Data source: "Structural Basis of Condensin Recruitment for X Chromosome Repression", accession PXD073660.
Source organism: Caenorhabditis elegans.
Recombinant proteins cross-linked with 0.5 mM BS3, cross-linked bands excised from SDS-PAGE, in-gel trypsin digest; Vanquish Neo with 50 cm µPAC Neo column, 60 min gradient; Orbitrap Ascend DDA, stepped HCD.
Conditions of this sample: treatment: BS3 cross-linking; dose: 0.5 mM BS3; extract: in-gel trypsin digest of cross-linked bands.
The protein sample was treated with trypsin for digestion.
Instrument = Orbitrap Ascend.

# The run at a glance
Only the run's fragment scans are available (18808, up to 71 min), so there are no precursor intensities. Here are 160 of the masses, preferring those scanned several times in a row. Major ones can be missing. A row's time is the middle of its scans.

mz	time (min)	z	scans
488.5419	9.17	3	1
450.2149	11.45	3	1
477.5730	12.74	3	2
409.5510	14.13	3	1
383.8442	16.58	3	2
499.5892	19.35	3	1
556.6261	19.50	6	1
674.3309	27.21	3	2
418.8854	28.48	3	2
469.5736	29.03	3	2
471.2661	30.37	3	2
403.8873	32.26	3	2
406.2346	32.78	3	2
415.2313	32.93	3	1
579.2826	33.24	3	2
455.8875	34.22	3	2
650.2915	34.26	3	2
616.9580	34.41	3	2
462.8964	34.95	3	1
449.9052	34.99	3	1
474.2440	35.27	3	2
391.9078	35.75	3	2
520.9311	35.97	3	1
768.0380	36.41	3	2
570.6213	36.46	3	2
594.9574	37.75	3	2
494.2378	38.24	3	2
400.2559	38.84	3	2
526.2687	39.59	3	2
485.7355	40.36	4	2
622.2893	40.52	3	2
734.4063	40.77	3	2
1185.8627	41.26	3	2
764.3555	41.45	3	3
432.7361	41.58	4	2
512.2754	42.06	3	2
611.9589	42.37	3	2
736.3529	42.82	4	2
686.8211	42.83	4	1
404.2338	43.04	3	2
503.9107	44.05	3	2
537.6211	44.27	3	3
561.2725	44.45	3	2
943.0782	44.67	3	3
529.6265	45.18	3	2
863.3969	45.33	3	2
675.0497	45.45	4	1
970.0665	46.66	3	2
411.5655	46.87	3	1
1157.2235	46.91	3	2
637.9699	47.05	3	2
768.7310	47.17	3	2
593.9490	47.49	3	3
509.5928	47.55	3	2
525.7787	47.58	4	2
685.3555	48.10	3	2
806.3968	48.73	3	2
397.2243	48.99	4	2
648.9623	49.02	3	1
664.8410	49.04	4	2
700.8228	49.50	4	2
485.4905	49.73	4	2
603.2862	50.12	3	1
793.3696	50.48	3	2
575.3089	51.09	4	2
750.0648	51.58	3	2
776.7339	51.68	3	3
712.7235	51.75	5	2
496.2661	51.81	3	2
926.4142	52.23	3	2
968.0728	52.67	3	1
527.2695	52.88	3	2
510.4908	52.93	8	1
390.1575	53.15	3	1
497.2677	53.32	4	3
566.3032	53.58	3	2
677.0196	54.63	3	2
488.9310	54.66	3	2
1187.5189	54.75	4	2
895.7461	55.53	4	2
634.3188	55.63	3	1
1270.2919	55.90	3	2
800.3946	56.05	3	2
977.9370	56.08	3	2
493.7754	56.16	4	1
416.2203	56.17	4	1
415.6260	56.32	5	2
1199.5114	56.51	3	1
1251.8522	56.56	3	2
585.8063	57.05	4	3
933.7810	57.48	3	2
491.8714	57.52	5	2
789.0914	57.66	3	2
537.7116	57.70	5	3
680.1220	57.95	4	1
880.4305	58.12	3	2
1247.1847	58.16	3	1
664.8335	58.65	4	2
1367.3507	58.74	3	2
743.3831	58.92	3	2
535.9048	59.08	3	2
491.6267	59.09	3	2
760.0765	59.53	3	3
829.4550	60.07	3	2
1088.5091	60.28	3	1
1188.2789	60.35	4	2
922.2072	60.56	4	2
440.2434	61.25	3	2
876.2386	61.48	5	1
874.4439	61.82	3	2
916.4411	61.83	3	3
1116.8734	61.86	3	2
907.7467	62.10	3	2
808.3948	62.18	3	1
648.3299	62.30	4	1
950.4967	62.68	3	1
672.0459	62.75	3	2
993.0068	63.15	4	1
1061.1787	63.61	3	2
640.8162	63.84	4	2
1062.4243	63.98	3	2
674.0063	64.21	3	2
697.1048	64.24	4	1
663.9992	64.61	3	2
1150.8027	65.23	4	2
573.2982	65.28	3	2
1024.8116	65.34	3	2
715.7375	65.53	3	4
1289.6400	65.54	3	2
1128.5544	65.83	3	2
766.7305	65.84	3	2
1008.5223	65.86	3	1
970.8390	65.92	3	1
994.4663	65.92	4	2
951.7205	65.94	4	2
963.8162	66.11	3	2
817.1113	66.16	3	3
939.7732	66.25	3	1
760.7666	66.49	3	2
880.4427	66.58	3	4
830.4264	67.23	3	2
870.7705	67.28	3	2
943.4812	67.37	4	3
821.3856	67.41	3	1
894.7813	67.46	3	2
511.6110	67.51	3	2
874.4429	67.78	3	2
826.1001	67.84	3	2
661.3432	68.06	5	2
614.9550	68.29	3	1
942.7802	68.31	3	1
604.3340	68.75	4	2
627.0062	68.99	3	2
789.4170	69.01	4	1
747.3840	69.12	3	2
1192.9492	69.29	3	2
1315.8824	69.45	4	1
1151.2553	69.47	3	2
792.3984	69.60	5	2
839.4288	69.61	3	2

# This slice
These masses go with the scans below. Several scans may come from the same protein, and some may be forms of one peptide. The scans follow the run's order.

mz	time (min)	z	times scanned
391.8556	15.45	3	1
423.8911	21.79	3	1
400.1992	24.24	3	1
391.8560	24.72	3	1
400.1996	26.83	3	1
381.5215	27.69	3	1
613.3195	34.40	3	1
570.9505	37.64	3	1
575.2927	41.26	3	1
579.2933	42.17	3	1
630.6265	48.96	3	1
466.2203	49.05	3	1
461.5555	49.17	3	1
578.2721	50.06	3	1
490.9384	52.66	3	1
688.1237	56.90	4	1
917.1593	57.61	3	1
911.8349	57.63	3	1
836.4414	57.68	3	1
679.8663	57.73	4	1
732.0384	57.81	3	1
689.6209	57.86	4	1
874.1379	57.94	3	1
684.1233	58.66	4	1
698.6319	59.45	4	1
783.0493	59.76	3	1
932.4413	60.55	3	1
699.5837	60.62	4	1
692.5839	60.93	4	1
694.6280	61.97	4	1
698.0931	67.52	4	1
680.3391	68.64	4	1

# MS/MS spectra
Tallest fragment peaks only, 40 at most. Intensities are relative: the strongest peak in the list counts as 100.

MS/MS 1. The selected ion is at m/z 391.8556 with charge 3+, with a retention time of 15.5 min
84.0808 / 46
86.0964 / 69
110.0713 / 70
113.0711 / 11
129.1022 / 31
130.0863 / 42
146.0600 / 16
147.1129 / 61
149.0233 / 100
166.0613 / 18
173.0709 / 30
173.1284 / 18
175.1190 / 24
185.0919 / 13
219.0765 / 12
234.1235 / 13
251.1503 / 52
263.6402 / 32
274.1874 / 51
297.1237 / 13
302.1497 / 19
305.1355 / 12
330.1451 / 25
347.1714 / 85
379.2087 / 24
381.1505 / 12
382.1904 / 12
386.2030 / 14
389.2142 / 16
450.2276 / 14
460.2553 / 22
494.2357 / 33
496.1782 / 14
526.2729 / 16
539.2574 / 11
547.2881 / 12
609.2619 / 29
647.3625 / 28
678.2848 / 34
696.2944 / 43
Annotation:
147.1129 y1
251.1503 b2
379.2087 b3
494.2357 b4
609.2619 b5
305.1355 b5++
696.2944 b6
129.1022 y1-H2O
130.0863 y1-NH3
347.1714 y2-H2O
460.2553 y3-H2O
547.2881 y4-H2O
678.2848 b6-H2O
381.1505 int(HQD)
496.1782 int(HQDD)
84.0808 imm(K-NH3)
86.0964 imm(L/I)
110.0713 imm(H)
Rank 1: IHQDDSLW[+31.9898]K - 90%
Protein: Condensin complex subunit 1 (dpy-28, Q9U2M1)

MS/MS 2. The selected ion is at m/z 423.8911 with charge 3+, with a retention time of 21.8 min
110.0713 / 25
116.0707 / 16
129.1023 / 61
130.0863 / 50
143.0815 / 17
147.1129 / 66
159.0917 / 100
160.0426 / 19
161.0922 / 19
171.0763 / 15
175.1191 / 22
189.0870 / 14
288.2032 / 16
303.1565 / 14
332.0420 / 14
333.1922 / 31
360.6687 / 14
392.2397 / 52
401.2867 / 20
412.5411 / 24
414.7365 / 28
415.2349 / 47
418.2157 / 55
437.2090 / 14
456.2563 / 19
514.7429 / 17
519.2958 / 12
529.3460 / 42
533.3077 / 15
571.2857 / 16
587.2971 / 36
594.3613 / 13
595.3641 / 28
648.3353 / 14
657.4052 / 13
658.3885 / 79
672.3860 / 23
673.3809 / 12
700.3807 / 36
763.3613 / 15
Annotation:
147.1129 y1
333.1922 y2
533.3077 y4
648.3353 y5
763.3613 y6
514.7429 y8++
571.2857 y9++
129.1023 y1-H2O
130.0863 y1-NH3
437.2090 y7-H2O++
303.1565 b5-NH3++
360.6687 b6-NH3++
418.2157 parent-NH3+++
110.0713 imm(H)
159.0917 imm(W)
Rank 1: KIHQDDSLWK - 99%
Protein: Condensin complex subunit 1 (dpy-28, Q9U2M1)

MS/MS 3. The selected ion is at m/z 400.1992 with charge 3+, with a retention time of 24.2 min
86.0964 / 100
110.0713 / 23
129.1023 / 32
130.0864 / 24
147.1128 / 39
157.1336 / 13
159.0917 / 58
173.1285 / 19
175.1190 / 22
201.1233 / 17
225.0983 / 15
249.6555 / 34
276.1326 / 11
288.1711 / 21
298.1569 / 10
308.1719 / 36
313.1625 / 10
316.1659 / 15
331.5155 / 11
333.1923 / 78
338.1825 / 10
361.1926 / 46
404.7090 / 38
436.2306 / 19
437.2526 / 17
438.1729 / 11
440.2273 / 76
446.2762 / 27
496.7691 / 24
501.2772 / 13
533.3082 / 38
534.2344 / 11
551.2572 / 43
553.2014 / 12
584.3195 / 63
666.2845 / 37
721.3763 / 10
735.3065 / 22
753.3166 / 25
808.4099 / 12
Annotation:
147.1128 y1
333.1923 y2
446.2762 y3
533.3082 y4
308.1719 b2
436.2306 b3
551.2572 b4
276.1326 b4++
666.2845 b5
753.3166 b6
129.1023 y1-H2O
130.0864 y1-NH3
316.1659 y2-NH3
534.2344 b4-NH3
735.3065 b6-H2O
173.1285 int(SL-CO)
201.1233 int(SL)
86.0964 imm(L/I)
110.0713 imm(H)
159.0917 imm(W)
Rank 1: [+57.0215]-IHQDDSLWK - 45%; IH[+57.0215]QDDSLWK - 30%
Protein: Condensin complex subunit 1 (dpy-28, Q9U2M1), if the peptide is right

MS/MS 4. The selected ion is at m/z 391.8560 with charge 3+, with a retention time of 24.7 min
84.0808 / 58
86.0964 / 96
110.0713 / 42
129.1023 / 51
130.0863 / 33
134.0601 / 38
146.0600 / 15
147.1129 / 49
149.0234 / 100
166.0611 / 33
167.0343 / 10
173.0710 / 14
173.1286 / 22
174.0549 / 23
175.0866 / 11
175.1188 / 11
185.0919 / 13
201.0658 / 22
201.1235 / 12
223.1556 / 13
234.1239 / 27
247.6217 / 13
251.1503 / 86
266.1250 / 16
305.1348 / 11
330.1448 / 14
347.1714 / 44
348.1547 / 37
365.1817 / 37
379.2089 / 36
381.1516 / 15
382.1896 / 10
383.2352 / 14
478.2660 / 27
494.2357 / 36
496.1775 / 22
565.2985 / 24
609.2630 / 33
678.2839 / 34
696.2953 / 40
The same precursor as scan 1, but 9 min later. Recurring here: scan 1's b2, b3, b4, b5, b5++, b6 and y1.
Annotation:
147.1129 y1
365.1817 y2
478.2660 y3
565.2985 y4
251.1503 b2
379.2089 b3
494.2357 b4
247.6217 b4++
609.2630 b5
305.1348 b5++
696.2953 b6
129.1023 y1-H2O
130.0863 y1-NH3
347.1714 y2-H2O
348.1547 y2-NH3
678.2839 b6-H2O
223.1556 a2
173.1286 int(SL-CO)
201.1235 int(SL)
266.1250 int(HQ)
381.1516 int(HQD)
496.1775 int(HQDD)
84.0808 imm(K-NH3)
86.0964 imm(L/I)
110.0713 imm(H)
Rank 1: IHQDDSLW[+31.9898]K - 90%
Protein: Condensin complex subunit 1 (dpy-28, Q9U2M1)

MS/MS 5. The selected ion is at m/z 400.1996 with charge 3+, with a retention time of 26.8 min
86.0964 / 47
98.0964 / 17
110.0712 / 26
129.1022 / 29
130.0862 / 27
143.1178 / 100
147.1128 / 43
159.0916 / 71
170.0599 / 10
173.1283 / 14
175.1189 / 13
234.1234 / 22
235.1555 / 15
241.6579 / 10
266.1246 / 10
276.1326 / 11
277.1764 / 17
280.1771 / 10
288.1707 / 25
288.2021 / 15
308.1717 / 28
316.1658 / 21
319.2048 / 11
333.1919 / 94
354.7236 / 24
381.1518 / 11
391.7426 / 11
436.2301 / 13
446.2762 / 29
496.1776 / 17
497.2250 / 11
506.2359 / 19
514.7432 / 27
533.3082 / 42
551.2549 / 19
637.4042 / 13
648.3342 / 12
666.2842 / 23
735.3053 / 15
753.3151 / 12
Compared with scan 2, the neutral mass is about 71.07 Da lighter. The peaks in common include that scan's y1, y2, y4, y5 and y8++.
Annotation:
147.1128 y1
333.1919 y2
446.2762 y3
533.3082 y4
648.3342 y5
514.7432 y8++
308.1717 b2
436.2301 b3
551.2549 b4
276.1326 b4++
666.2842 b5
753.3151 b6
129.1022 y1-H2O
130.0862 y1-NH3
316.1658 y2-NH3
735.3053 b6-H2O
143.1178 a1
280.1771 a2
266.1246 int(HQ)
381.1518 int(HQD)
496.1776 int(HQDD)
86.0964 imm(L/I)
110.0712 imm(H)
159.0916 imm(W)
Rank 1: [+57.0215]-IHQDDSLWK - 85%
Protein: Condensin complex subunit 1 (dpy-28, Q9U2M1)

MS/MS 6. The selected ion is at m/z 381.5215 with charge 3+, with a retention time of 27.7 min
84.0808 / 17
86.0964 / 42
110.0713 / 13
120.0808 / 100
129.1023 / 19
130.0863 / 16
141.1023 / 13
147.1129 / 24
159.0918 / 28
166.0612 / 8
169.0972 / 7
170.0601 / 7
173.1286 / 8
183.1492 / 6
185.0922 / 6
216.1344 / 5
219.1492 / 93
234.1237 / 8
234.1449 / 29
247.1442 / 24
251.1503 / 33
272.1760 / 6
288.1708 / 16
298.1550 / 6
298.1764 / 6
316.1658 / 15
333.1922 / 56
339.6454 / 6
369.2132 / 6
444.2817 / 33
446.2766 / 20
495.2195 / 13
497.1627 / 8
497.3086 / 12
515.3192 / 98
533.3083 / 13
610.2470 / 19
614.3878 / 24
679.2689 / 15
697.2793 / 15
Against scan 5, the neutral mass is about 56.03 Da lighter. The peaks in common include scan 5's y1, y2, y3 and y4. Shifted by that mass: that scan's b4 to 495.2195, b5 to 610.2470, b6 to 697.2793.
Annotation:
147.1129 y1
333.1922 y2
446.2766 y3
533.3083 y4
251.1503 b2
495.2195 b4
610.2470 b5
697.2793 b6
129.1023 y1-H2O
130.0863 y1-NH3
316.1658 y2-NH3
679.2689 b6-H2O
497.1627 int(HQ[+0.9840]DD)
84.0808 imm(K-NH3)
86.0964 imm(L/I)
110.0713 imm(H)
159.0918 imm(W)
Rank 1: IHQ[+0.9840]DDSLWK - 95%
Protein: Condensin complex subunit 1 (dpy-28, Q9U2M1)

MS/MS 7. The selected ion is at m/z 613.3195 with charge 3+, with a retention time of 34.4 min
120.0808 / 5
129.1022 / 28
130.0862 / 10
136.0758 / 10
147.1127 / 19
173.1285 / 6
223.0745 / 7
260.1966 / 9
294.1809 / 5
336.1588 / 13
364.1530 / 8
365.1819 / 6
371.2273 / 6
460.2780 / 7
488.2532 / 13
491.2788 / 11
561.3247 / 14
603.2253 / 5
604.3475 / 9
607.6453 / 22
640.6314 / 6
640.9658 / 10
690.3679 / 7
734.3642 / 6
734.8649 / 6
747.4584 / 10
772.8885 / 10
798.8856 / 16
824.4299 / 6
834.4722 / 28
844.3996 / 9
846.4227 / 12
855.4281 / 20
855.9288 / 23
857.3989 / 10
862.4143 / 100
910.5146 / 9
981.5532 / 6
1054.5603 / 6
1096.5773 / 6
Annotation:
147.1127 y1
294.1809 y2
910.5146 y7
981.5532 y8
491.2788 y8++
1096.5773 y9
734.3642 y12++
798.8856 y13++
855.4281 y14++
371.2273 b3
857.3989 b7
772.8885 b13++
846.4227 b14++
129.1022 y1-H2O
130.0862 y1-NH3
607.6453 parent-NH3+++
120.0808 imm(F)
136.0758 imm(Y)
734.8649 y12++ M+1
855.9288 y14++ M+1
Rank 1: KLENEQDAYSRPLFK - 99%
Protein: Condensin complex subunit 1 (dpy-28, Q9U2M1)

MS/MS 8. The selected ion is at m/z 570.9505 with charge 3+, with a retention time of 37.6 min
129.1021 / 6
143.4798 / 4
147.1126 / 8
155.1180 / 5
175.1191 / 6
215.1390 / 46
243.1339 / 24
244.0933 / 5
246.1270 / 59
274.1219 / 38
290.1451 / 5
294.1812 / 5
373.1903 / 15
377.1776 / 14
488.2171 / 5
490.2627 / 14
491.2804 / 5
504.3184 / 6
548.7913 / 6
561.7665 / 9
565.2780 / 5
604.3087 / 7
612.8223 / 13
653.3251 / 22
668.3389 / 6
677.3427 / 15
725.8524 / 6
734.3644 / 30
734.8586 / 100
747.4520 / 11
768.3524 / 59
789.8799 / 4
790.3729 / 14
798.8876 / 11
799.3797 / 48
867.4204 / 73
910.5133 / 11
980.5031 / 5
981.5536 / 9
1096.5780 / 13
Compared with scan 7, this peptide measures about 127.11 Da lighter. Shared peaks include that scan's y1, y2, y7, y8, y8++ and y9.
Annotation:
147.1126 y1
294.1812 y2
504.3184 y4
747.4520 y6
910.5133 y7
981.5536 y8
491.2804 y8++
1096.5780 y9
548.7913 y9++
612.8223 y10++
677.3427 y11++
734.8586 y12++
799.3797 y13++
243.1339 b2
129.1021 y1-H2O
604.3087 y10-NH3++
668.3389 y11-H2O++
725.8524 y12-H2O++
790.3729 y13-H2O++
215.1390 a2
565.2780 parent-NH3+++
244.0933 int(QD)
Rank 1: LEN[+0.9840]EQDAYSRPLFK - 98%
Protein: Condensin complex subunit 1 (dpy-28, Q9U2M1)

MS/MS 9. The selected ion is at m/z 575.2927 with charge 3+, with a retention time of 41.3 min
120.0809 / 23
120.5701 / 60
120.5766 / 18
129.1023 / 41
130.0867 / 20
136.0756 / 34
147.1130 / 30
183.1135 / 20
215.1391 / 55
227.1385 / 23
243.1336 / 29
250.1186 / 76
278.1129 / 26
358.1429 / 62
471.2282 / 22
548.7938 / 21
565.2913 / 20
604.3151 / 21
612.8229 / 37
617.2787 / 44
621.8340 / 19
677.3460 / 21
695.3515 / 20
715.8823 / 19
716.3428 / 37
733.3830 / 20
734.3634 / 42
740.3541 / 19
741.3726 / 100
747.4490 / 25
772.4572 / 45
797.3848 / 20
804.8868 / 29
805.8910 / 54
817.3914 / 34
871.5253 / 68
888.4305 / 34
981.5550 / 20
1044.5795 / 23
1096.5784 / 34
Relative to scan 8, the neutral mass is about 13.03 Da heavier. Recurring here: scan 8's b2, y1, y6, y8, y9, y9++ and y10++. Moved by the same mass, divided by the ion's charge: that scan's y12++ to 741.3726, y13++ to 805.8910.
Annotation:
147.1130 y1
747.4490 y6
981.5550 y8
1096.5784 y9
548.7938 y9++
612.8229 y10++
741.3726 y12++
805.8910 y13++
243.1336 b2
129.1023 y1-H2O
130.0867 y1-NH3
604.3151 y10-NH3++
797.3848 y13-NH3++
215.1391 a2
120.0809 imm(F)
136.0756 imm(Y)
Rank 1: LENE[+14.0157]QDAYSRPLFK - 60%; LE[+14.0157]NEQDAYSRPLFK - 15%
Protein: Condensin complex subunit 1 (dpy-28, Q9U2M1), if the peptide is right

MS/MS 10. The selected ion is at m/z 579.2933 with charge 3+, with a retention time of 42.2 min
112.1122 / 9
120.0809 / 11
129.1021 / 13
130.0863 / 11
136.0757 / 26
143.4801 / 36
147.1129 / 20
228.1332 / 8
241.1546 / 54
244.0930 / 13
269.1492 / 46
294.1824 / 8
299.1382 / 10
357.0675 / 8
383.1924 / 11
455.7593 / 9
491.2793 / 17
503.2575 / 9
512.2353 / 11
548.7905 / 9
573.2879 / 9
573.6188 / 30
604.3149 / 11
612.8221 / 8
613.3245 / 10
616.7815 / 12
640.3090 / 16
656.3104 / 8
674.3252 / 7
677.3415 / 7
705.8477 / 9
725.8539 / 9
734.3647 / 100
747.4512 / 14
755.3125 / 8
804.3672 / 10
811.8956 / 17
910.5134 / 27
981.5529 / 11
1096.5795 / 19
Annotation:
147.1129 y1
294.1824 y2
747.4512 y6
910.5134 y7
455.7593 y7++
981.5529 y8
491.2793 y8++
1096.5795 y9
548.7905 y9++
612.8221 y10++
677.3415 y11++
734.3647 y12++
269.1492 b2
383.1924 b3
512.2353 b4
616.7815 b10++
129.1021 y1-H2O
130.0863 y1-NH3
604.3149 y10-NH3++
725.8539 y12-NH3++
112.1122 a1
241.1546 a2
573.2879 parent-H2O+++
573.6188 parent-NH3+++
244.0930 int(EN)
120.0809 imm(F)
136.0757 imm(Y)
613.3245 y10++ M+1
Rank 1: [+26.0157]-LENEQDAYSRPLFK - 40%
Protein: Condensin complex subunit 1 (dpy-28, Q9U2M1), if the peptide is right

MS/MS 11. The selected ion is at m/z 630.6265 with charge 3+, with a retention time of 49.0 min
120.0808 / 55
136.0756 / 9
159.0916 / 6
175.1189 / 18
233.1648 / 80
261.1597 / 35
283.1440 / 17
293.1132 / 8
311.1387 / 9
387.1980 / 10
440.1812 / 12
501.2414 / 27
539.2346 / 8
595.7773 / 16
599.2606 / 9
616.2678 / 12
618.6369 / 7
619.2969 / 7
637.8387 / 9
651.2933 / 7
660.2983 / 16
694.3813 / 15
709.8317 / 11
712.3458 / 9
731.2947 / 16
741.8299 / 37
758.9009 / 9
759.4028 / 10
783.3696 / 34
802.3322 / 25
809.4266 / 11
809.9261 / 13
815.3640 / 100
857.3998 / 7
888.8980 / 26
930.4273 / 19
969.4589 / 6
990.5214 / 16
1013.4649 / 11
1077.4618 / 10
Annotation:
175.1189 y1
387.1980 y3
501.2414 y4
616.2678 y5
731.2947 y6
802.3322 y7
930.4273 y8
1077.4618 y9
539.2346 y9++
595.7773 y10++
660.2983 y11++
741.8299 y12++
815.3640 y13++
888.8980 y14++
261.1597 b2
1013.4649 y9-CH4SO
651.2933 y11-H2O++
709.8317 y12-CH4SO++
783.3696 y13-CH4SO++
233.1648 a2
283.1440 int(FY-CO)
293.1132 int(YE)
311.1387 int(FY)
440.1812 int(FYE)
120.0808 imm(F)
136.0756 imm(Y)
Rank 1: LFFYEIM[+15.9949]KADDNPDR - 99%
Protein: Condensin complex subunit 1 (dpy-28, Q9U2M1)

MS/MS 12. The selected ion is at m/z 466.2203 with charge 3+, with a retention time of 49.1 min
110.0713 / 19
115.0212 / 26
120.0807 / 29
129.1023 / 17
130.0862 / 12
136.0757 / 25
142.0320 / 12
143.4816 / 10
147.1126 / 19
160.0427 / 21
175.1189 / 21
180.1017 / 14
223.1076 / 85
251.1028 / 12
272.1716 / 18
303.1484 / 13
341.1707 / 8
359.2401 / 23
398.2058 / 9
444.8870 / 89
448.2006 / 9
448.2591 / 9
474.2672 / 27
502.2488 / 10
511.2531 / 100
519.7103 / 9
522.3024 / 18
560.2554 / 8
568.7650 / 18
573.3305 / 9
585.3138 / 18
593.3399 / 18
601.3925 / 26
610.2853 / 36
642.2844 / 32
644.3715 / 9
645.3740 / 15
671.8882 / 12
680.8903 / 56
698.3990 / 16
Annotation:
175.1189 y1
359.2401 y3
474.2672 y4
573.3305 y5
644.3715 y6
511.2531 y9++
341.1707 y9+++
568.7650 y10++
642.2844 y11++
502.2488 y9-H2O++
560.2554 y10-NH3++
610.2853 y11-CH4SO++
444.8870 parent-CH4SO+++
Rank 1: LM[+15.9949]DPELAVDALR with a calcium ion in place of two protons (+37.947 Da); the site is not settled - 90%
Protein: Condensin complex subunit 1 (dpy-28, Q9U2M1)

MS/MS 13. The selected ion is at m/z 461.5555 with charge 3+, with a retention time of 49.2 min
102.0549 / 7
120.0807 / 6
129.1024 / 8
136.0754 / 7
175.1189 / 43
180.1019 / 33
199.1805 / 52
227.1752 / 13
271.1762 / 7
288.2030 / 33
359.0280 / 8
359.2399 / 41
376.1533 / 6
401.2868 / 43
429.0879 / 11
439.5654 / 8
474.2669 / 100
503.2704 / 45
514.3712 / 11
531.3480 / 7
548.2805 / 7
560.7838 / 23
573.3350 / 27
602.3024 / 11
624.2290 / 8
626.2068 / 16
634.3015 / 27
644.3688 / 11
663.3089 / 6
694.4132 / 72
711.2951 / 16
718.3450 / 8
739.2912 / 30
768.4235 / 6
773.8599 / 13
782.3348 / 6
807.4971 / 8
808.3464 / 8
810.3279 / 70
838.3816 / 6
Compared with scan 12, the neutral mass is about 13.99 Da lighter. Shared peaks include that scan's y1, y3, y4, y5 and y6.
Annotation:
175.1189 y1
288.2030 y2
359.2399 y3
474.2669 y4
573.3350 y5
644.3688 y6
626.2068 b5
739.2912 b6
810.3279 b7
271.1762 y2-NH3
711.2951 a6
782.3348 a7
102.0549 imm(E)
Rank 1: LM[+15.9949]DPELAVDALR + an aluminium ion in place of three protons (+23.958 Da) (site open) - 85%; LMDP[+15.9949]ELAVDALR and an aluminium ion in place of three protons (+23.958 Da), position not fixed by the fragments - 5%
Protein: Condensin complex subunit 1 (dpy-28, Q9U2M1)

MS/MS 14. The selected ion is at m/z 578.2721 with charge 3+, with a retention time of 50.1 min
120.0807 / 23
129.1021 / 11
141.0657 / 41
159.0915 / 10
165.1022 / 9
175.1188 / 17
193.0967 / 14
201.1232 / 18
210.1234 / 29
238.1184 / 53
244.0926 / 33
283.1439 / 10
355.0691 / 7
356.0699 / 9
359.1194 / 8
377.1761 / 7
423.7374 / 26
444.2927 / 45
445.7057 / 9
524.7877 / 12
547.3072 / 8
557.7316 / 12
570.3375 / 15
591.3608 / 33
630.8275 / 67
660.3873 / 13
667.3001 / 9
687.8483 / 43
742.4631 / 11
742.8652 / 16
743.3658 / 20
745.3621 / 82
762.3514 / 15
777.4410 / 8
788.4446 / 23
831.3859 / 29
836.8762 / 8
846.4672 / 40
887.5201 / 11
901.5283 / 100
Annotation:
175.1188 y1
444.2927 y4
591.3608 y5
777.4410 y6
524.7877 y8++
630.8275 y10++
687.8483 y11++
745.3621 y12++
831.3859 y13++
244.0926 b2
359.1194 b3
120.0807 imm(F)
159.0915 imm(W)
Rank 1: AD[+57.0215]DNPDRDWFGVIR - 85%; [+57.0215]-ADDNPDRDWFGVIR - 5%
Protein: Condensin complex subunit 1 (dpy-28, Q9U2M1)

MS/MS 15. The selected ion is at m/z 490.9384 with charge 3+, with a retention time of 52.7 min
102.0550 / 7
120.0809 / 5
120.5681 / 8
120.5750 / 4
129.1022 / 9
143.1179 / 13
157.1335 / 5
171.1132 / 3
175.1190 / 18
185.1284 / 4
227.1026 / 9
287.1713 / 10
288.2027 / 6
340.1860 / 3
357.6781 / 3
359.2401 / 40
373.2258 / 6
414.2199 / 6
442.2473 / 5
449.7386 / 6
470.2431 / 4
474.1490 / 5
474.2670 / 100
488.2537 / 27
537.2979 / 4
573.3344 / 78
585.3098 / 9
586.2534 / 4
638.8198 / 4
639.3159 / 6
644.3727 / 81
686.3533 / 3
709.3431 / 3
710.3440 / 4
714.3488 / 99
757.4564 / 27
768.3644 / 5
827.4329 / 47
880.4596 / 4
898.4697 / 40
Compared with scan 12, this peptide measures about 74.15 Da heavier. The peaks in common include scan 12's y1, y3, y4, y5 and y6.
Annotation:
175.1190 y1
288.2027 y2
359.2401 y3
474.2670 y4
573.3344 y5
287.1713 y5++
644.3727 y6
757.4564 y7
373.2258 b3
488.2537 b4
585.3098 b5
714.3488 b6
357.6781 b6++
827.4329 b7
414.2199 b7++
898.4697 b8
449.7386 b8++
470.2431 b4-H2O
880.4596 b8-H2O
686.3533 a6
143.1179 int(AV-CO)
157.1335 int(LA-CO)
171.1132 int(AV)
185.1284 int(LA)
227.1026 int(PE)
340.1860 int(PEL)
102.0550 imm(E)
Rank 1: KLMDPELAVDALR - 99%
Protein: Condensin complex subunit 1 (dpy-28, Q9U2M1)

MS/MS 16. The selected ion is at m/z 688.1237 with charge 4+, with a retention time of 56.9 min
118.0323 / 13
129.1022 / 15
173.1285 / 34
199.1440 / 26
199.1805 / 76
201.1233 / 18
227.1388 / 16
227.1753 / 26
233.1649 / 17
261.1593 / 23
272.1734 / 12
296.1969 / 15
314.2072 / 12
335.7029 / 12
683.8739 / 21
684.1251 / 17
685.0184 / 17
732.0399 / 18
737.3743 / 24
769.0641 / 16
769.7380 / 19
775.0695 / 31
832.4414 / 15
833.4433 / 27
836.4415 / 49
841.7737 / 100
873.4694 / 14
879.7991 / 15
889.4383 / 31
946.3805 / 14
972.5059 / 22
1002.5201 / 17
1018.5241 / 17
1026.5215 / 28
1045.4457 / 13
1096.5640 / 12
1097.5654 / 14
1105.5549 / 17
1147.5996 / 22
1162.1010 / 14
Annotation:
1026.5215 y17++
1105.5549 y19++
737.3743 y19+++
1162.1010 y20++
775.0695 y20+++
841.7737 y22+++
227.1753 b2
314.2072 b3
129.1022 y1-H2O
296.1969 b3-H2O
199.1805 a2
683.8739 parent-NH3++++
173.1285 int(IS-CO)
201.1233 int(IS)
233.1649 int(LF-CO)
261.1593 int(LF)
684.1251 parent-NH3++++ M+1
Rank 1: IISILGTP[+15.9949]TKLENEQDAYSRPLFK - 25%; IISILGTPTKLENEQDAYSRP[+15.9949]LFK - 10%
Protein: Condensin complex subunit 1 (dpy-28, Q9U2M1), if the peptide is right

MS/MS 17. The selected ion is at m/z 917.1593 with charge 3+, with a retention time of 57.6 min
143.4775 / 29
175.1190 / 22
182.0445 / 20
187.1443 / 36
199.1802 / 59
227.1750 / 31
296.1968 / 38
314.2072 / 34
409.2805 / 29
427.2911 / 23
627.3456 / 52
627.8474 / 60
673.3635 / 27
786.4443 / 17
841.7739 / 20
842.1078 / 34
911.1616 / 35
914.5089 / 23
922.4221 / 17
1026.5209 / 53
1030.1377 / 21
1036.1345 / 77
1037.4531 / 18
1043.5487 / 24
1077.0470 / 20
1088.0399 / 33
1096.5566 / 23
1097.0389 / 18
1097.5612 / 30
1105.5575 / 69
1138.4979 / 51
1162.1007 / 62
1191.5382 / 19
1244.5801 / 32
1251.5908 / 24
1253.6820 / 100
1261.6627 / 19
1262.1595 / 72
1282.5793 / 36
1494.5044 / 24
Annotation:
1026.5209 y17++
1077.0470 y18++
1105.5575 y19++
1162.1007 y20++
1262.1595 y22++
841.7739 y22+++
227.1750 b2
314.2072 b3
427.2911 b4
1096.5566 y19-H2O++
1097.0389 y19-NH3++
296.1968 b3-H2O
409.2805 b4-H2O
199.1802 a2
911.1616 parent-H2O+++
842.1078 y22+++ M+1
Rank 1: IISILGTPTKLENEQDAYSRP[+15.9949]LFK - 15%; IISILGTP[+15.9949]TKLENEQDAYSRPLFK - 15%
Protein: Condensin complex subunit 1 (dpy-28, Q9U2M1), if the peptide is right

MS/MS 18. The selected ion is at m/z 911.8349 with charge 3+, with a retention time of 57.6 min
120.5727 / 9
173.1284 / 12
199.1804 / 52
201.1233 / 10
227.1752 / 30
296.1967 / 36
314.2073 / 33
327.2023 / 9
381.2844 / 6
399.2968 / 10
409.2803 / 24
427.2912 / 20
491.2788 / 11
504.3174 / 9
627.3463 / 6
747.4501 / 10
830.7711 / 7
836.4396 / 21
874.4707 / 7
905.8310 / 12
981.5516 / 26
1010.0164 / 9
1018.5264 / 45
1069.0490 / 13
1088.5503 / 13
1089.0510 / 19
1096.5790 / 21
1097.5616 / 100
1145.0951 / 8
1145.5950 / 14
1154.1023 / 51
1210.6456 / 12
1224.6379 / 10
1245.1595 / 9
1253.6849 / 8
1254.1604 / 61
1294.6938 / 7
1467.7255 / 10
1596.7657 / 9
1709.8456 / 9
Relative to scan 7, this peptide measures about 895.55 Da heavier. Recurring here: scan 7's y8, y8++ and y9.
Annotation:
504.3174 y4
747.4501 y6
981.5516 y8
491.2788 y8++
1096.5790 y9
1224.6379 y10
1467.7255 y12
1596.7657 y13
1709.8456 y14
1018.5264 y17++
1069.0490 y18++
1097.5616 y19++
1154.1023 y20++
1210.6456 y21++
1254.1604 y22++
836.4396 y22+++
227.1752 b2
314.2073 b3
427.2912 b4
1010.0164 y17-NH3++
1088.5503 y19-H2O++
1089.0510 y19-NH3++
1145.0951 y20-H2O++
1145.5950 y20-NH3++
1245.1595 y22-H2O++
296.1967 b3-H2O
409.2803 b4-H2O
199.1804 a2
399.2968 a4
905.8310 parent-H2O+++
173.1284 int(IS-CO)
201.1233 int(IS)
327.2023 int(PTK)
Rank 1: IISILGTPTKLENEQDAYSRPLFK - 99%
Protein: Condensin complex subunit 1 (dpy-28, Q9U2M1)

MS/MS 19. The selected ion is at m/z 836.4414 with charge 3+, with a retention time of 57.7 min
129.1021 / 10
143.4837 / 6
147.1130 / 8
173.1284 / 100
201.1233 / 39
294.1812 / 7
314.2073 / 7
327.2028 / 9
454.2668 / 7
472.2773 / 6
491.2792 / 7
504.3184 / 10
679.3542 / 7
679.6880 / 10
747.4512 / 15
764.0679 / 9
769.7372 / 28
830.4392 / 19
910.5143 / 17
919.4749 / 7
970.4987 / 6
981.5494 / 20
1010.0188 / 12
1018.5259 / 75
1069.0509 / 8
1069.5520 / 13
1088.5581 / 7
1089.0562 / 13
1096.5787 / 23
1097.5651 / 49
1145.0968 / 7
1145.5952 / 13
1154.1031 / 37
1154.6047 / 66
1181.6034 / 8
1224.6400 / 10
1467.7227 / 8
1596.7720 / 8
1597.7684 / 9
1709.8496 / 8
Relative to scan 18, this peptide measures about 226.18 Da lighter. Recurring here: that scan's y10, y12, y13, y14, y17++, y18++, y19++ and y20++.
Annotation:
147.1130 y1
294.1812 y2
504.3184 y4
747.4512 y6
910.5143 y7
981.5494 y8
491.2792 y8++
1096.5787 y9
1224.6400 y10
1467.7227 y12
1596.7720 y13
1709.8496 y14
919.4749 y15++
1018.5259 y17++
1069.0509 y18++
1097.5651 y19++
1154.1031 y20++
769.7372 y20+++
201.1233 b2
314.2073 b3
472.2773 b5
129.1021 y1-H2O
1010.0188 y17-NH3++
1088.5581 y19-H2O++
1089.0562 y19-NH3++
1145.0968 y20-H2O++
1145.5952 y20-NH3++
454.2668 b5-H2O
173.1284 a2
830.4392 parent-H2O+++
327.2028 int(PTK)
1069.5520 y18++ M+1
1154.6047 y20++ M+1
1597.7684 y13 M+1
Rank 1: SILGTPTKLENEQDAYSRPLFK - 99%
Protein: Condensin complex subunit 1 (dpy-28, Q9U2M1)

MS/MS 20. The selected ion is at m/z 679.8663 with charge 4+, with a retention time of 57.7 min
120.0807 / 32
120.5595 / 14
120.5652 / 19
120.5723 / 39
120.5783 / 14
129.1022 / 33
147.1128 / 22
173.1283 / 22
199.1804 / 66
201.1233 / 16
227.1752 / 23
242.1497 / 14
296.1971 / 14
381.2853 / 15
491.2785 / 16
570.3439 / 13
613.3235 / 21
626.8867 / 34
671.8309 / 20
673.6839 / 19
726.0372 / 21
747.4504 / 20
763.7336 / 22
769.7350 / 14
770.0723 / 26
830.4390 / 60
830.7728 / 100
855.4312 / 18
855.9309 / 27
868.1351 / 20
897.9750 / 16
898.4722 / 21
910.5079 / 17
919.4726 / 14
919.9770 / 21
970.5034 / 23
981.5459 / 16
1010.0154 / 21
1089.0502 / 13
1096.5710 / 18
Annotation: none
Rank 1: no confident match

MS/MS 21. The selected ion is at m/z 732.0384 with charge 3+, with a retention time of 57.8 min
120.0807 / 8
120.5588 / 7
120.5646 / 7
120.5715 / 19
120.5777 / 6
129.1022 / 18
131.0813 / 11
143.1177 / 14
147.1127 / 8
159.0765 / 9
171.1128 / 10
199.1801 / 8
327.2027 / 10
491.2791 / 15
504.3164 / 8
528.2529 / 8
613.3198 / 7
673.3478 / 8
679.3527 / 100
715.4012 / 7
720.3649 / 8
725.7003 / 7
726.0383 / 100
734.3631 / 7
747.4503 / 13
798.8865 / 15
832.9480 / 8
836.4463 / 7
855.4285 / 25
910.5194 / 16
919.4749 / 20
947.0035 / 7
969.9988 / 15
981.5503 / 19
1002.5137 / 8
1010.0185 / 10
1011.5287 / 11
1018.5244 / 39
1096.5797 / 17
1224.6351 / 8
Compared with scan 19, this peptide measures about 313.21 Da lighter. The peaks in common include that scan's y6, y7, y8, y8++, y9, y10, y15++ and y17++.
Annotation:
147.1127 y1
504.3164 y4
747.4503 y6
910.5194 y7
981.5503 y8
491.2791 y8++
1096.5797 y9
1224.6351 y10
734.3631 y12++
798.8865 y13++
855.4285 y14++
919.4749 y15++
969.9988 y16++
1018.5244 y17++
679.3527 y17+++
159.0765 b2
129.1022 y1-H2O
1010.0185 y17-NH3++
131.0813 a2
726.0383 parent-H2O+++
327.2027 int(PTK)
120.0807 imm(F)
Rank 1: GTPTKLENEQDAYSRPLFK - 90%
Protein: Condensin complex subunit 1 (dpy-28, Q9U2M1)

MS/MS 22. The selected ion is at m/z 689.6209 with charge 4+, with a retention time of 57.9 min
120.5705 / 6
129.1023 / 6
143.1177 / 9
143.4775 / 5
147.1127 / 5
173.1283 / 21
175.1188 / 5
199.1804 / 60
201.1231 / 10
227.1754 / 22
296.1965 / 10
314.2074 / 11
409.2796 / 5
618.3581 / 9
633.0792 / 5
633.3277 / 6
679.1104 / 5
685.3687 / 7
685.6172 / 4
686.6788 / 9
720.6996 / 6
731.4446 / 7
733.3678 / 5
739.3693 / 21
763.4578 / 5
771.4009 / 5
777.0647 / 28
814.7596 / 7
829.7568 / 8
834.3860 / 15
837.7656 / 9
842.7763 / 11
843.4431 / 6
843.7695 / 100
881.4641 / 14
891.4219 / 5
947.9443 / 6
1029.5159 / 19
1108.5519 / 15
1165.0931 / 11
Annotation:
147.1127 y1
1029.5159 y17++
686.6788 y17+++
1108.5519 y19++
739.3693 y19+++
1165.0931 y20++
777.0647 y20+++
814.7596 y21+++
843.7695 y22+++
633.0792 y22++++
881.4641 y23+++
227.1754 b2
314.2074 b3
129.1023 y1-H2O
296.1965 b3-H2O
409.2796 b4-H2O
199.1804 a2
685.3687 parent-NH3++++
173.1283 int(IS-CO)
201.1231 int(IS)
633.3277 y22++++ M+1
685.6172 parent-NH3++++ M+1
Rank 1: IISILGTPTKLENEQDAYSRPLFK, carrying a sodium ion in place of a proton (+21.982 Da) at an undetermined site - 40%
Protein: Condensin complex subunit 1 (dpy-28, Q9U2M1), if the peptide is right

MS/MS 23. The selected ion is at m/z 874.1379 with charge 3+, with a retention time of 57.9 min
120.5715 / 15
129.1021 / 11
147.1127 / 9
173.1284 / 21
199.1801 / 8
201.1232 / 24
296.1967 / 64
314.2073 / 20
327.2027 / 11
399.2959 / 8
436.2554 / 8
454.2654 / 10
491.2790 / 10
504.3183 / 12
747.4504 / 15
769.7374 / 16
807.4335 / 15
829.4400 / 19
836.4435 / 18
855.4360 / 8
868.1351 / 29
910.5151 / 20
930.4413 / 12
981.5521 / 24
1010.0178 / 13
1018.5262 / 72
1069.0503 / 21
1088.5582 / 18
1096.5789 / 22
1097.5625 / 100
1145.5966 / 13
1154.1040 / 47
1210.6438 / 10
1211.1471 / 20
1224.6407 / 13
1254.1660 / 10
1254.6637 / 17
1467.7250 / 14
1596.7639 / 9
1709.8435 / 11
Compared with scan 19, this peptide measures about 113.09 Da heavier. Shared peaks include scan 19's y12, y13, y14, y17++, y18++, y19++, y20++ and y20+++. Shifted by that mass: that scan's b2 to 314.2073 (b3 here).
Annotation:
147.1127 y1
504.3183 y4
747.4504 y6
910.5151 y7
981.5521 y8
491.2790 y8++
1096.5789 y9
1224.6407 y10
1467.7250 y12
1596.7639 y13
1709.8435 y14
855.4360 y14++
1018.5262 y17++
1069.0503 y18++
1097.5625 y19++
1154.1040 y20++
769.7374 y20+++
1210.6438 y21++
807.4335 y21+++
1254.1660 y22++
836.4435 y22+++
201.1232 b2
314.2073 b3
129.1021 y1-H2O
1010.0178 y17-NH3++
1088.5582 y19-H2O++
1145.5966 y20-NH3++
296.1967 b3-H2O
173.1284 a2
868.1351 parent-H2O+++
327.2027 int(PTK)
1211.1471 y21++ M+1
1254.6637 y22++ M+1
Rank 1: ISILGTPTKLENEQDAYSRPLFK - 99%
Protein: Condensin complex subunit 1 (dpy-28, Q9U2M1)

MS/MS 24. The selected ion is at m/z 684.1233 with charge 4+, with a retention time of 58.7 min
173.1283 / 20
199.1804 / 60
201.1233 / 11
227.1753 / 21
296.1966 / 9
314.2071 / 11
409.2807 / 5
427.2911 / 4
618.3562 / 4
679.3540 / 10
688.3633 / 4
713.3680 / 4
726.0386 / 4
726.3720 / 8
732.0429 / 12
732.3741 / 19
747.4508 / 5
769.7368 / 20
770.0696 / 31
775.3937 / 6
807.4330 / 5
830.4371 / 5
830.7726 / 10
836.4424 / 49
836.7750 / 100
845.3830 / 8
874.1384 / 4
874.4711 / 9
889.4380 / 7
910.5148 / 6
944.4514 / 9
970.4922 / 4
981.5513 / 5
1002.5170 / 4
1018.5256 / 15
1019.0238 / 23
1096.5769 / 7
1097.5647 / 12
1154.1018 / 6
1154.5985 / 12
The same neutral mass as scan 18, at another charge. Shared peaks include scan 18's b4, y6, y8, y9, y17++, y19++, y20++ and y22+++.
Annotation:
747.4508 y6
910.5148 y7
981.5513 y8
1096.5769 y9
1018.5256 y17++
679.3540 y17+++
1097.5647 y19++
732.0429 y19+++
1154.1018 y20++
769.7368 y20+++
807.4330 y21+++
836.4424 y22+++
874.1384 y23+++
227.1753 b2
314.2071 b3
427.2911 b4
296.1966 b3-H2O
409.2807 b4-H2O
199.1804 a2
173.1283 int(IS-CO)
201.1233 int(IS)
732.3741 y19+++ M+1
770.0696 y20+++ M+1
836.7750 y22+++ M+1
874.4711 y23+++ M+1
1019.0238 y17++ M+1
1154.5985 y20++ M+1
Rank 1: IISILGTPTKLENEQDAYSRPLFK - 90%
Protein: Condensin complex subunit 1 (dpy-28, Q9U2M1)

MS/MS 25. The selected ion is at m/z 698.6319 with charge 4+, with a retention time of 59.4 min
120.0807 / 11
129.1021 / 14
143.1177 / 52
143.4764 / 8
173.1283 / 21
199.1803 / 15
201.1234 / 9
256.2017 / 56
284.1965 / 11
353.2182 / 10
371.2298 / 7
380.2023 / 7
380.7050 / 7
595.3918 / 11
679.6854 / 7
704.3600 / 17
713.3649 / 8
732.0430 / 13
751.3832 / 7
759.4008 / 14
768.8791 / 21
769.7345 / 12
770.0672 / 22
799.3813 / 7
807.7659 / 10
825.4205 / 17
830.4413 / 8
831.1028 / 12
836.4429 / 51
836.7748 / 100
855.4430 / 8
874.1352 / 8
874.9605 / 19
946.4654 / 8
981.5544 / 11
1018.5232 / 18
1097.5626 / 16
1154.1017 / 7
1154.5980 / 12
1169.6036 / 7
Annotation: none
Rank 1: unidentified

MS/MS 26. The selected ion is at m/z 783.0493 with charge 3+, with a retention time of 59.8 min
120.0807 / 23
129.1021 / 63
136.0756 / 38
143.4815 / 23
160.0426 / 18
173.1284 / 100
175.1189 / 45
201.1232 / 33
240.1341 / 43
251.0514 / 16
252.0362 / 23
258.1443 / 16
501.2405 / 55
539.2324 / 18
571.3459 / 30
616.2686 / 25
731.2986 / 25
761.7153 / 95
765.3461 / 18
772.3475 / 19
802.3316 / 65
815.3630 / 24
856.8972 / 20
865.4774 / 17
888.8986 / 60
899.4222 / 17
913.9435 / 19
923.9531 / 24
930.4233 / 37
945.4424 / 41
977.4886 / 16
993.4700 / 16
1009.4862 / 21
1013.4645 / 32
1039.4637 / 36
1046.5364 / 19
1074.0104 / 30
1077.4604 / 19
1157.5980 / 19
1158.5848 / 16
Against scan 11, the neutral mass is about 457.27 Da heavier. Recurring here: that scan's y5, y6, y7, y8, y9, y9++, y13++ and y14++.
Annotation:
175.1189 y1
501.2405 y4
616.2686 y5
731.2986 y6
802.3316 y7
930.4233 y8
1077.4604 y9
539.2324 y9++
815.3630 y13++
888.8986 y14++
945.4424 y15++
1009.4862 y16++
1074.0104 y17++
201.1232 b2
571.3459 b5
865.4774 b7
1157.5980 b9
923.9531 b15++
1013.4645 y9-CH4SO
856.8972 y14-CH4SO++
977.4886 y16-CH4SO++
173.1284 a2
761.7153 parent-CH4SO+++
240.1341 int(EK-H2O)
258.1443 int(EK)
120.0807 imm(F)
136.0756 imm(Y)
Rank 1: SIEKLFFYEIM[+15.9949]KADDNPDR - 99%
Protein: Condensin complex subunit 1 (dpy-28, Q9U2M1)

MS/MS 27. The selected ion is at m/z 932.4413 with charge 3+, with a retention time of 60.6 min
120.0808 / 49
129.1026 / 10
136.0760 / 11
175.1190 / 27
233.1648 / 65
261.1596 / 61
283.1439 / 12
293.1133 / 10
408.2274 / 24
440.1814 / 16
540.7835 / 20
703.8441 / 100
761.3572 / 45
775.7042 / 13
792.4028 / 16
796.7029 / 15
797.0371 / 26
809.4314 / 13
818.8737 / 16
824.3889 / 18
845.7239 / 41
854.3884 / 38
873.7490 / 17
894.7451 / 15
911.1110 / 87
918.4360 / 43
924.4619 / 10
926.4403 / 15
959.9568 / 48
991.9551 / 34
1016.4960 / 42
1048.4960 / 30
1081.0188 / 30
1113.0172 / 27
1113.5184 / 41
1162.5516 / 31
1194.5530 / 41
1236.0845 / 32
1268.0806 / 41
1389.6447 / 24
Against scan 11, the neutral mass is about 905.44 Da heavier. Recurring here: that scan's b2 and y1. Shifted by that mass, divided by the ion's charge: scan 11's y9++ to 991.9551 (y16++ here), y10++ to 1048.4960 (y17++ here), y11++ to 1113.0172 (y18++ here), y12++ to 1194.5530 (y19++ here), y13++ to 1268.0806 (y20++ here).
Annotation:
175.1190 y1
809.4314 y6
924.4619 y7
540.7835 y8++
703.8441 y11++
761.3572 y12++
818.8737 y13++
854.3884 y14++
918.4360 y15++
991.9551 y16++
1048.4960 y17++
1113.0172 y18++
1194.5530 y19++
796.7029 y19+++
1268.0806 y20++
845.7239 y20+++
894.7451 y21+++
261.1596 b2
408.2274 b3
1389.6447 b11
792.4028 y6-NH3
959.9568 y16-CH4SO++
1016.4960 y17-CH4SO++
1081.0188 y18-CH4SO++
1162.5516 y19-CH4SO++
1236.0845 y20-CH4SO++
233.1648 a2
911.1110 parent-CH4SO+++
926.4403 parent-H2O+++
293.1133 int(YE)
440.1814 int(FYE)
120.0808 imm(F)
136.0760 imm(Y)
797.0371 y19+++ M+1
1113.5184 y18++ M+1
Rank 1: LFFYEIM[+15.9949]KADDNPDRDW[+31.9898]FGVIR - 85%
Protein: Condensin complex subunit 1 (dpy-28, Q9U2M1)

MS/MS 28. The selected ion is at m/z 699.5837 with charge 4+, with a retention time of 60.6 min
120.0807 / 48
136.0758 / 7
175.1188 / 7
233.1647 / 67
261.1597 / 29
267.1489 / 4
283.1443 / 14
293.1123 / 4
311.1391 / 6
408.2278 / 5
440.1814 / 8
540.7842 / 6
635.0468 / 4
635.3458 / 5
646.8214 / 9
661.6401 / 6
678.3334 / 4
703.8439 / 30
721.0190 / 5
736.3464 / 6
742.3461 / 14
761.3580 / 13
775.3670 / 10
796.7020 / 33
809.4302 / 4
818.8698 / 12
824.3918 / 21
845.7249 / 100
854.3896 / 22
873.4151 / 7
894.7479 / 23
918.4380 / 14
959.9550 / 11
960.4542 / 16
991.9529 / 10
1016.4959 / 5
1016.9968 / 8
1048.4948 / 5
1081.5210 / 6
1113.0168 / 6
Same neutral mass as scan 27, in a different charge state and at about the same time. Shared peaks include scan 27's y14++, y15++, y16++, y17++, y18++, y19+++, y20+++ and y21+++.
Annotation:
175.1188 y1
809.4302 y6
540.7842 y8++
646.8214 y10++
703.8439 y11++
761.3580 y12++
818.8698 y13++
854.3896 y14++
918.4380 y15++
991.9529 y16++
661.6401 y16+++
1048.4948 y17++
1113.0168 y18++
742.3461 y18+++
796.7020 y19+++
845.7249 y20+++
894.7479 y21+++
261.1597 b2
408.2278 b3
960.4542 b7
959.9550 y16-CH4SO++
1016.4959 y17-CH4SO++
233.1647 a2
283.1443 int(FY-CO)
293.1123 int(YE)
311.1391 int(FY)
440.1814 int(FYE)
120.0807 imm(F)
136.0758 imm(Y)
1016.9968 y17-CH4SO++ M+1
Rank 1: LFFYEIM[+15.9949]KADDNPDRDW[+31.9898]FGVIR - 85%
Protein: Condensin complex subunit 1 (dpy-28, Q9U2M1)

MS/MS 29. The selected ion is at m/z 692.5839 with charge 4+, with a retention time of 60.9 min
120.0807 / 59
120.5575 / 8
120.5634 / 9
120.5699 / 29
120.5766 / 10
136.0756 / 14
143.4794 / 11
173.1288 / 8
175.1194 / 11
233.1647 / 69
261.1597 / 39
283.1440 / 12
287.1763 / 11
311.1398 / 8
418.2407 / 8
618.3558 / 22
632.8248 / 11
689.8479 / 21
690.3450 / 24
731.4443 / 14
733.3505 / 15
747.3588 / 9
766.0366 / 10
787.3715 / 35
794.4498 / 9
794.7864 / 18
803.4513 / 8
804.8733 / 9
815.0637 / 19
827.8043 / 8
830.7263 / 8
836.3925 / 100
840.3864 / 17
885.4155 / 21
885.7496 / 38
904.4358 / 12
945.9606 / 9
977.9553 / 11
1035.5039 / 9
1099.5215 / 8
Compared with scan 27, this peptide measures about 28.00 Da lighter. Shared peaks include scan 27's b2 and y1. Shifted by that mass, divided by the ion's charge: scan 27's y11++ to 689.8479, y12++ to 747.3588, y13++ to 804.8733, y14++ to 840.3864, y15++ to 904.4358.
Annotation:
175.1194 y1
632.8248 y10++
689.8479 y11++
747.3588 y12++
804.8733 y13++
840.3864 y14++
904.4358 y15++
977.9553 y16++
787.3715 y19+++
836.3925 y20+++
885.4155 y21+++
261.1597 b2
945.9606 y16-CH4SO++
233.1647 a2
283.1440 int(FY-CO)
311.1398 int(FY)
120.0807 imm(F)
136.0756 imm(Y)
690.3450 y11++ M+1
885.7496 y21+++ M+1
Rank 1: LFFYEIM[+15.9949]KADDNPDRDW[+3.9949]FGVIR - 75%
Protein: Condensin complex subunit 1 (dpy-28, Q9U2M1), if the peptide is right

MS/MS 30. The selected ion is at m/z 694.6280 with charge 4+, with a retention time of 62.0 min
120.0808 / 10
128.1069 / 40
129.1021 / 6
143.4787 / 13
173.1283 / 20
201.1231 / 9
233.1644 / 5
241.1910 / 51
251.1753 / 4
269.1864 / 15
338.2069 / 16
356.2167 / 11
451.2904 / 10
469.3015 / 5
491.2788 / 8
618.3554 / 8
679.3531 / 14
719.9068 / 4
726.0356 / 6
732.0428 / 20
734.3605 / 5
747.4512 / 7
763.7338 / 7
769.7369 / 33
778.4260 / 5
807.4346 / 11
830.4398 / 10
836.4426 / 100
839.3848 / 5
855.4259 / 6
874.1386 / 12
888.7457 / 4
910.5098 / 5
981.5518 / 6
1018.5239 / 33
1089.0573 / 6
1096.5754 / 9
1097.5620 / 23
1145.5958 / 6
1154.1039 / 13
Compared with scan 18, this peptide measures about 42.00 Da heavier. Recurring here: scan 18's y6, y8, y8++, y9, y17++, y19++, y20++ and y22+++. Moved by the same mass: that scan's b3 to 356.2167, b4 to 469.3015.
Annotation:
747.4512 y6
910.5098 y7
981.5518 y8
491.2788 y8++
1096.5754 y9
734.3605 y12++
855.4259 y14++
1018.5239 y17++
679.3531 y17+++
1097.5620 y19++
732.0428 y19+++
1154.1039 y20++
769.7369 y20+++
807.4346 y21+++
836.4426 y22+++
874.1386 y23+++
269.1864 b2
356.2167 b3
469.3015 b4
129.1021 y1-H2O
1089.0573 y19-NH3++
1145.5958 y20-NH3++
251.1753 b2-H2O
338.2069 b3-H2O
451.2904 b4-H2O
128.1069 a1
241.1910 a2
173.1283 int(IS-CO)
201.1231 int(IS)
120.0808 imm(F)
Rank 1: [+42.0106]-IISILGTPTKLENEQDAYSRPLFK - 80%
Protein: Condensin complex subunit 1 (dpy-28, Q9U2M1), if the peptide is right

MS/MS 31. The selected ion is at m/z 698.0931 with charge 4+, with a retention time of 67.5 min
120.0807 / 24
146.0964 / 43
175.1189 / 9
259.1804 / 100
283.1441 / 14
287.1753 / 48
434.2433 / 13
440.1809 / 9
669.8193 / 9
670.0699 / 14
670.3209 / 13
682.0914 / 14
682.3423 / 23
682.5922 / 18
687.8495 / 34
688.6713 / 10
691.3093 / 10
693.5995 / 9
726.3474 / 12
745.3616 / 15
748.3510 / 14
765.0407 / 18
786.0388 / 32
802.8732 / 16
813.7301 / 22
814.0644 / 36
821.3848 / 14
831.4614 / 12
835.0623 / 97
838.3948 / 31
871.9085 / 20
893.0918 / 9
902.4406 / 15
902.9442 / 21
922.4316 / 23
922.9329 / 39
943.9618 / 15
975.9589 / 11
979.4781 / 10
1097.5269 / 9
Annotation:
175.1189 y1
687.8495 y11++
745.3616 y12++
802.8732 y13++
838.3948 y14++
902.4406 y15++
975.9589 y16++
688.6713 y17+++
786.0388 y19+++
835.0623 y20+++
287.1753 b2
434.2433 b3
726.3474 b5
943.9618 y16-CH4SO++
259.1804 a2
682.0914 parent-CH4SO++++
440.1809 int(FYE)
120.0807 imm(F)
682.3423 parent-CH4SO++++ M+1
682.5922 parent-CH4SO++++ M+2
902.9442 y15++ M+1
Rank 1: [+26.0157]-LFFYEIM[+15.9949]KADDNPDRDWFGVIR - 35%
Protein: Condensin complex subunit 1 (dpy-28, Q9U2M1), if the peptide is right

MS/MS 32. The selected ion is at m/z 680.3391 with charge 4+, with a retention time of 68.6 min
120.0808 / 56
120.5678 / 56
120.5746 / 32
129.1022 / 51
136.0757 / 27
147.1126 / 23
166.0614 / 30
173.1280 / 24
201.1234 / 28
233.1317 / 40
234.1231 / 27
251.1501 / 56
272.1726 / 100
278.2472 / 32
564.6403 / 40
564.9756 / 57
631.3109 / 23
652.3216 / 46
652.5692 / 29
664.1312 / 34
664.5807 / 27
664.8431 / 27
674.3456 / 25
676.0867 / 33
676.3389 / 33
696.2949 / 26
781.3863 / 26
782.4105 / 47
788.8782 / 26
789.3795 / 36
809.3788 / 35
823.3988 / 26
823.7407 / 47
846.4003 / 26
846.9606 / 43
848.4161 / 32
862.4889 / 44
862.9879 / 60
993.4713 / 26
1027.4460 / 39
Annotation:
147.1126 y1
846.4003 y6
993.4713 y7
782.4105 y12++
564.6403 y13+++
823.3988 y19+++
251.1501 b2
696.2949 b6
809.3788 b7
1027.4460 b8
129.1022 y1-H2O
781.3863 a7
676.0867 parent-NH3++++
120.0808 imm(F)
136.0757 imm(Y)
564.9756 y13+++ M+1
676.3389 parent-NH3++++ M+1
823.7407 y19+++ M+1
Rank 1: IHQDDSLW[+31.9898]KSIEKLFFYEIM[+15.9949]K - 40%
Protein: Condensin complex subunit 1 (dpy-28, Q9U2M1), if the peptide is right

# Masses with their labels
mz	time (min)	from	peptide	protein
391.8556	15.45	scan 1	IHQDDSLW[+31.9898]K	dpy-28
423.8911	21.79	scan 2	KIHQDDSLWK	dpy-28
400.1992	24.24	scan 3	[+57.0215]-IHQDDSLWK (only a guess)	dpy-28, if the peptide is right
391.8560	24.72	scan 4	IHQDDSLW[+31.9898]K	dpy-28
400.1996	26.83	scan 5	[+57.0215]-IHQDDSLWK	dpy-28
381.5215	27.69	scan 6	IHQ[+0.9840]DDSLWK	dpy-28
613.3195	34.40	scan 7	KLENEQDAYSRPLFK	dpy-28
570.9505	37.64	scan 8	LEN[+0.9840]EQDAYSRPLFK	dpy-28
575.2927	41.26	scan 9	LENE[+14.0157]QDAYSRPLFK (uncertain)	dpy-28, if the peptide is right
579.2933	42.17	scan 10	[+26.0157]-LENEQDAYSRPLFK (only a guess)	dpy-28, if the peptide is right
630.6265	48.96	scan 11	LFFYEIM[+15.9949]KADDNPDR	dpy-28
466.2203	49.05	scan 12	LM[+15.9949]DPELAVDALR with a calcium ion in place of two protons (+37.947 Da) (unlocalised)	dpy-28
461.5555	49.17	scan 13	LM[+15.9949]DPELAVDALR, carrying an aluminium ion in place of three protons (+23.958 Da) at an undetermined site (site uncertain)	dpy-28
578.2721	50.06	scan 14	AD[+57.0215]DNPDRDWFGVIR (site uncertain)	dpy-28
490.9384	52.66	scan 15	KLMDPELAVDALR	dpy-28
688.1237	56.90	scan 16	IISILGTP[+15.9949]TKLENEQDAYSRPLFK (only a guess)	dpy-28, if the peptide is right
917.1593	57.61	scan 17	IISILGTPTKLENEQDAYSRP[+15.9949]LFK (only a guess)	dpy-28, if the peptide is right
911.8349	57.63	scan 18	IISILGTPTKLENEQDAYSRPLFK	dpy-28
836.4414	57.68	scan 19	SILGTPTKLENEQDAYSRPLFK	dpy-28
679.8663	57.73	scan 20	not assigned	-
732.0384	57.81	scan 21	GTPTKLENEQDAYSRPLFK	dpy-28
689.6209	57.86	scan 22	IISILGTPTKLENEQDAYSRPLFK with a sodium ion in place of a proton (+21.982 Da); the site is not settled (only a guess)	dpy-28, if the peptide is right
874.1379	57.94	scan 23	ISILGTPTKLENEQDAYSRPLFK	dpy-28
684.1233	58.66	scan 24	IISILGTPTKLENEQDAYSRPLFK	dpy-28
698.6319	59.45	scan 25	not assigned	-
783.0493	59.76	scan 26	SIEKLFFYEIM[+15.9949]KADDNPDR	dpy-28
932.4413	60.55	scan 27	LFFYEIM[+15.9949]KADDNPDRDW[+31.9898]FGVIR	dpy-28
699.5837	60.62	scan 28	LFFYEIM[+15.9949]KADDNPDRDW[+31.9898]FGVIR	dpy-28
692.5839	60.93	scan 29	LFFYEIM[+15.9949]KADDNPDRDW[+3.9949]FGVIR (uncertain)	dpy-28, if the peptide is right
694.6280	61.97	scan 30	[+42.0106]-IISILGTPTKLENEQDAYSRPLFK (uncertain)	dpy-28, if the peptide is right
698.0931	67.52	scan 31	[+26.0157]-LFFYEIM[+15.9949]KADDNPDRDWFGVIR (only a guess)	dpy-28, if the peptide is right
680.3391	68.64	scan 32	IHQDDSLW[+31.9898]KSIEKLFFYEIM[+15.9949]K (only a guess)	dpy-28, if the peptide is right

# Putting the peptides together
- Scans 1, 2, 4, 5, 6, 7, 8, 11, 12, 13, 14, 15, 18, 19, 21, 23, 24, 26, 27 and 28: 14 peptides of Condensin complex subunit 1 (dpy-28, Q9U2M1). These scans cover residues 882-953 of its 1499 residues. Scans 3, 9, 10, 16, 17, 22, 29, 30, 31 and 32 may belong here too.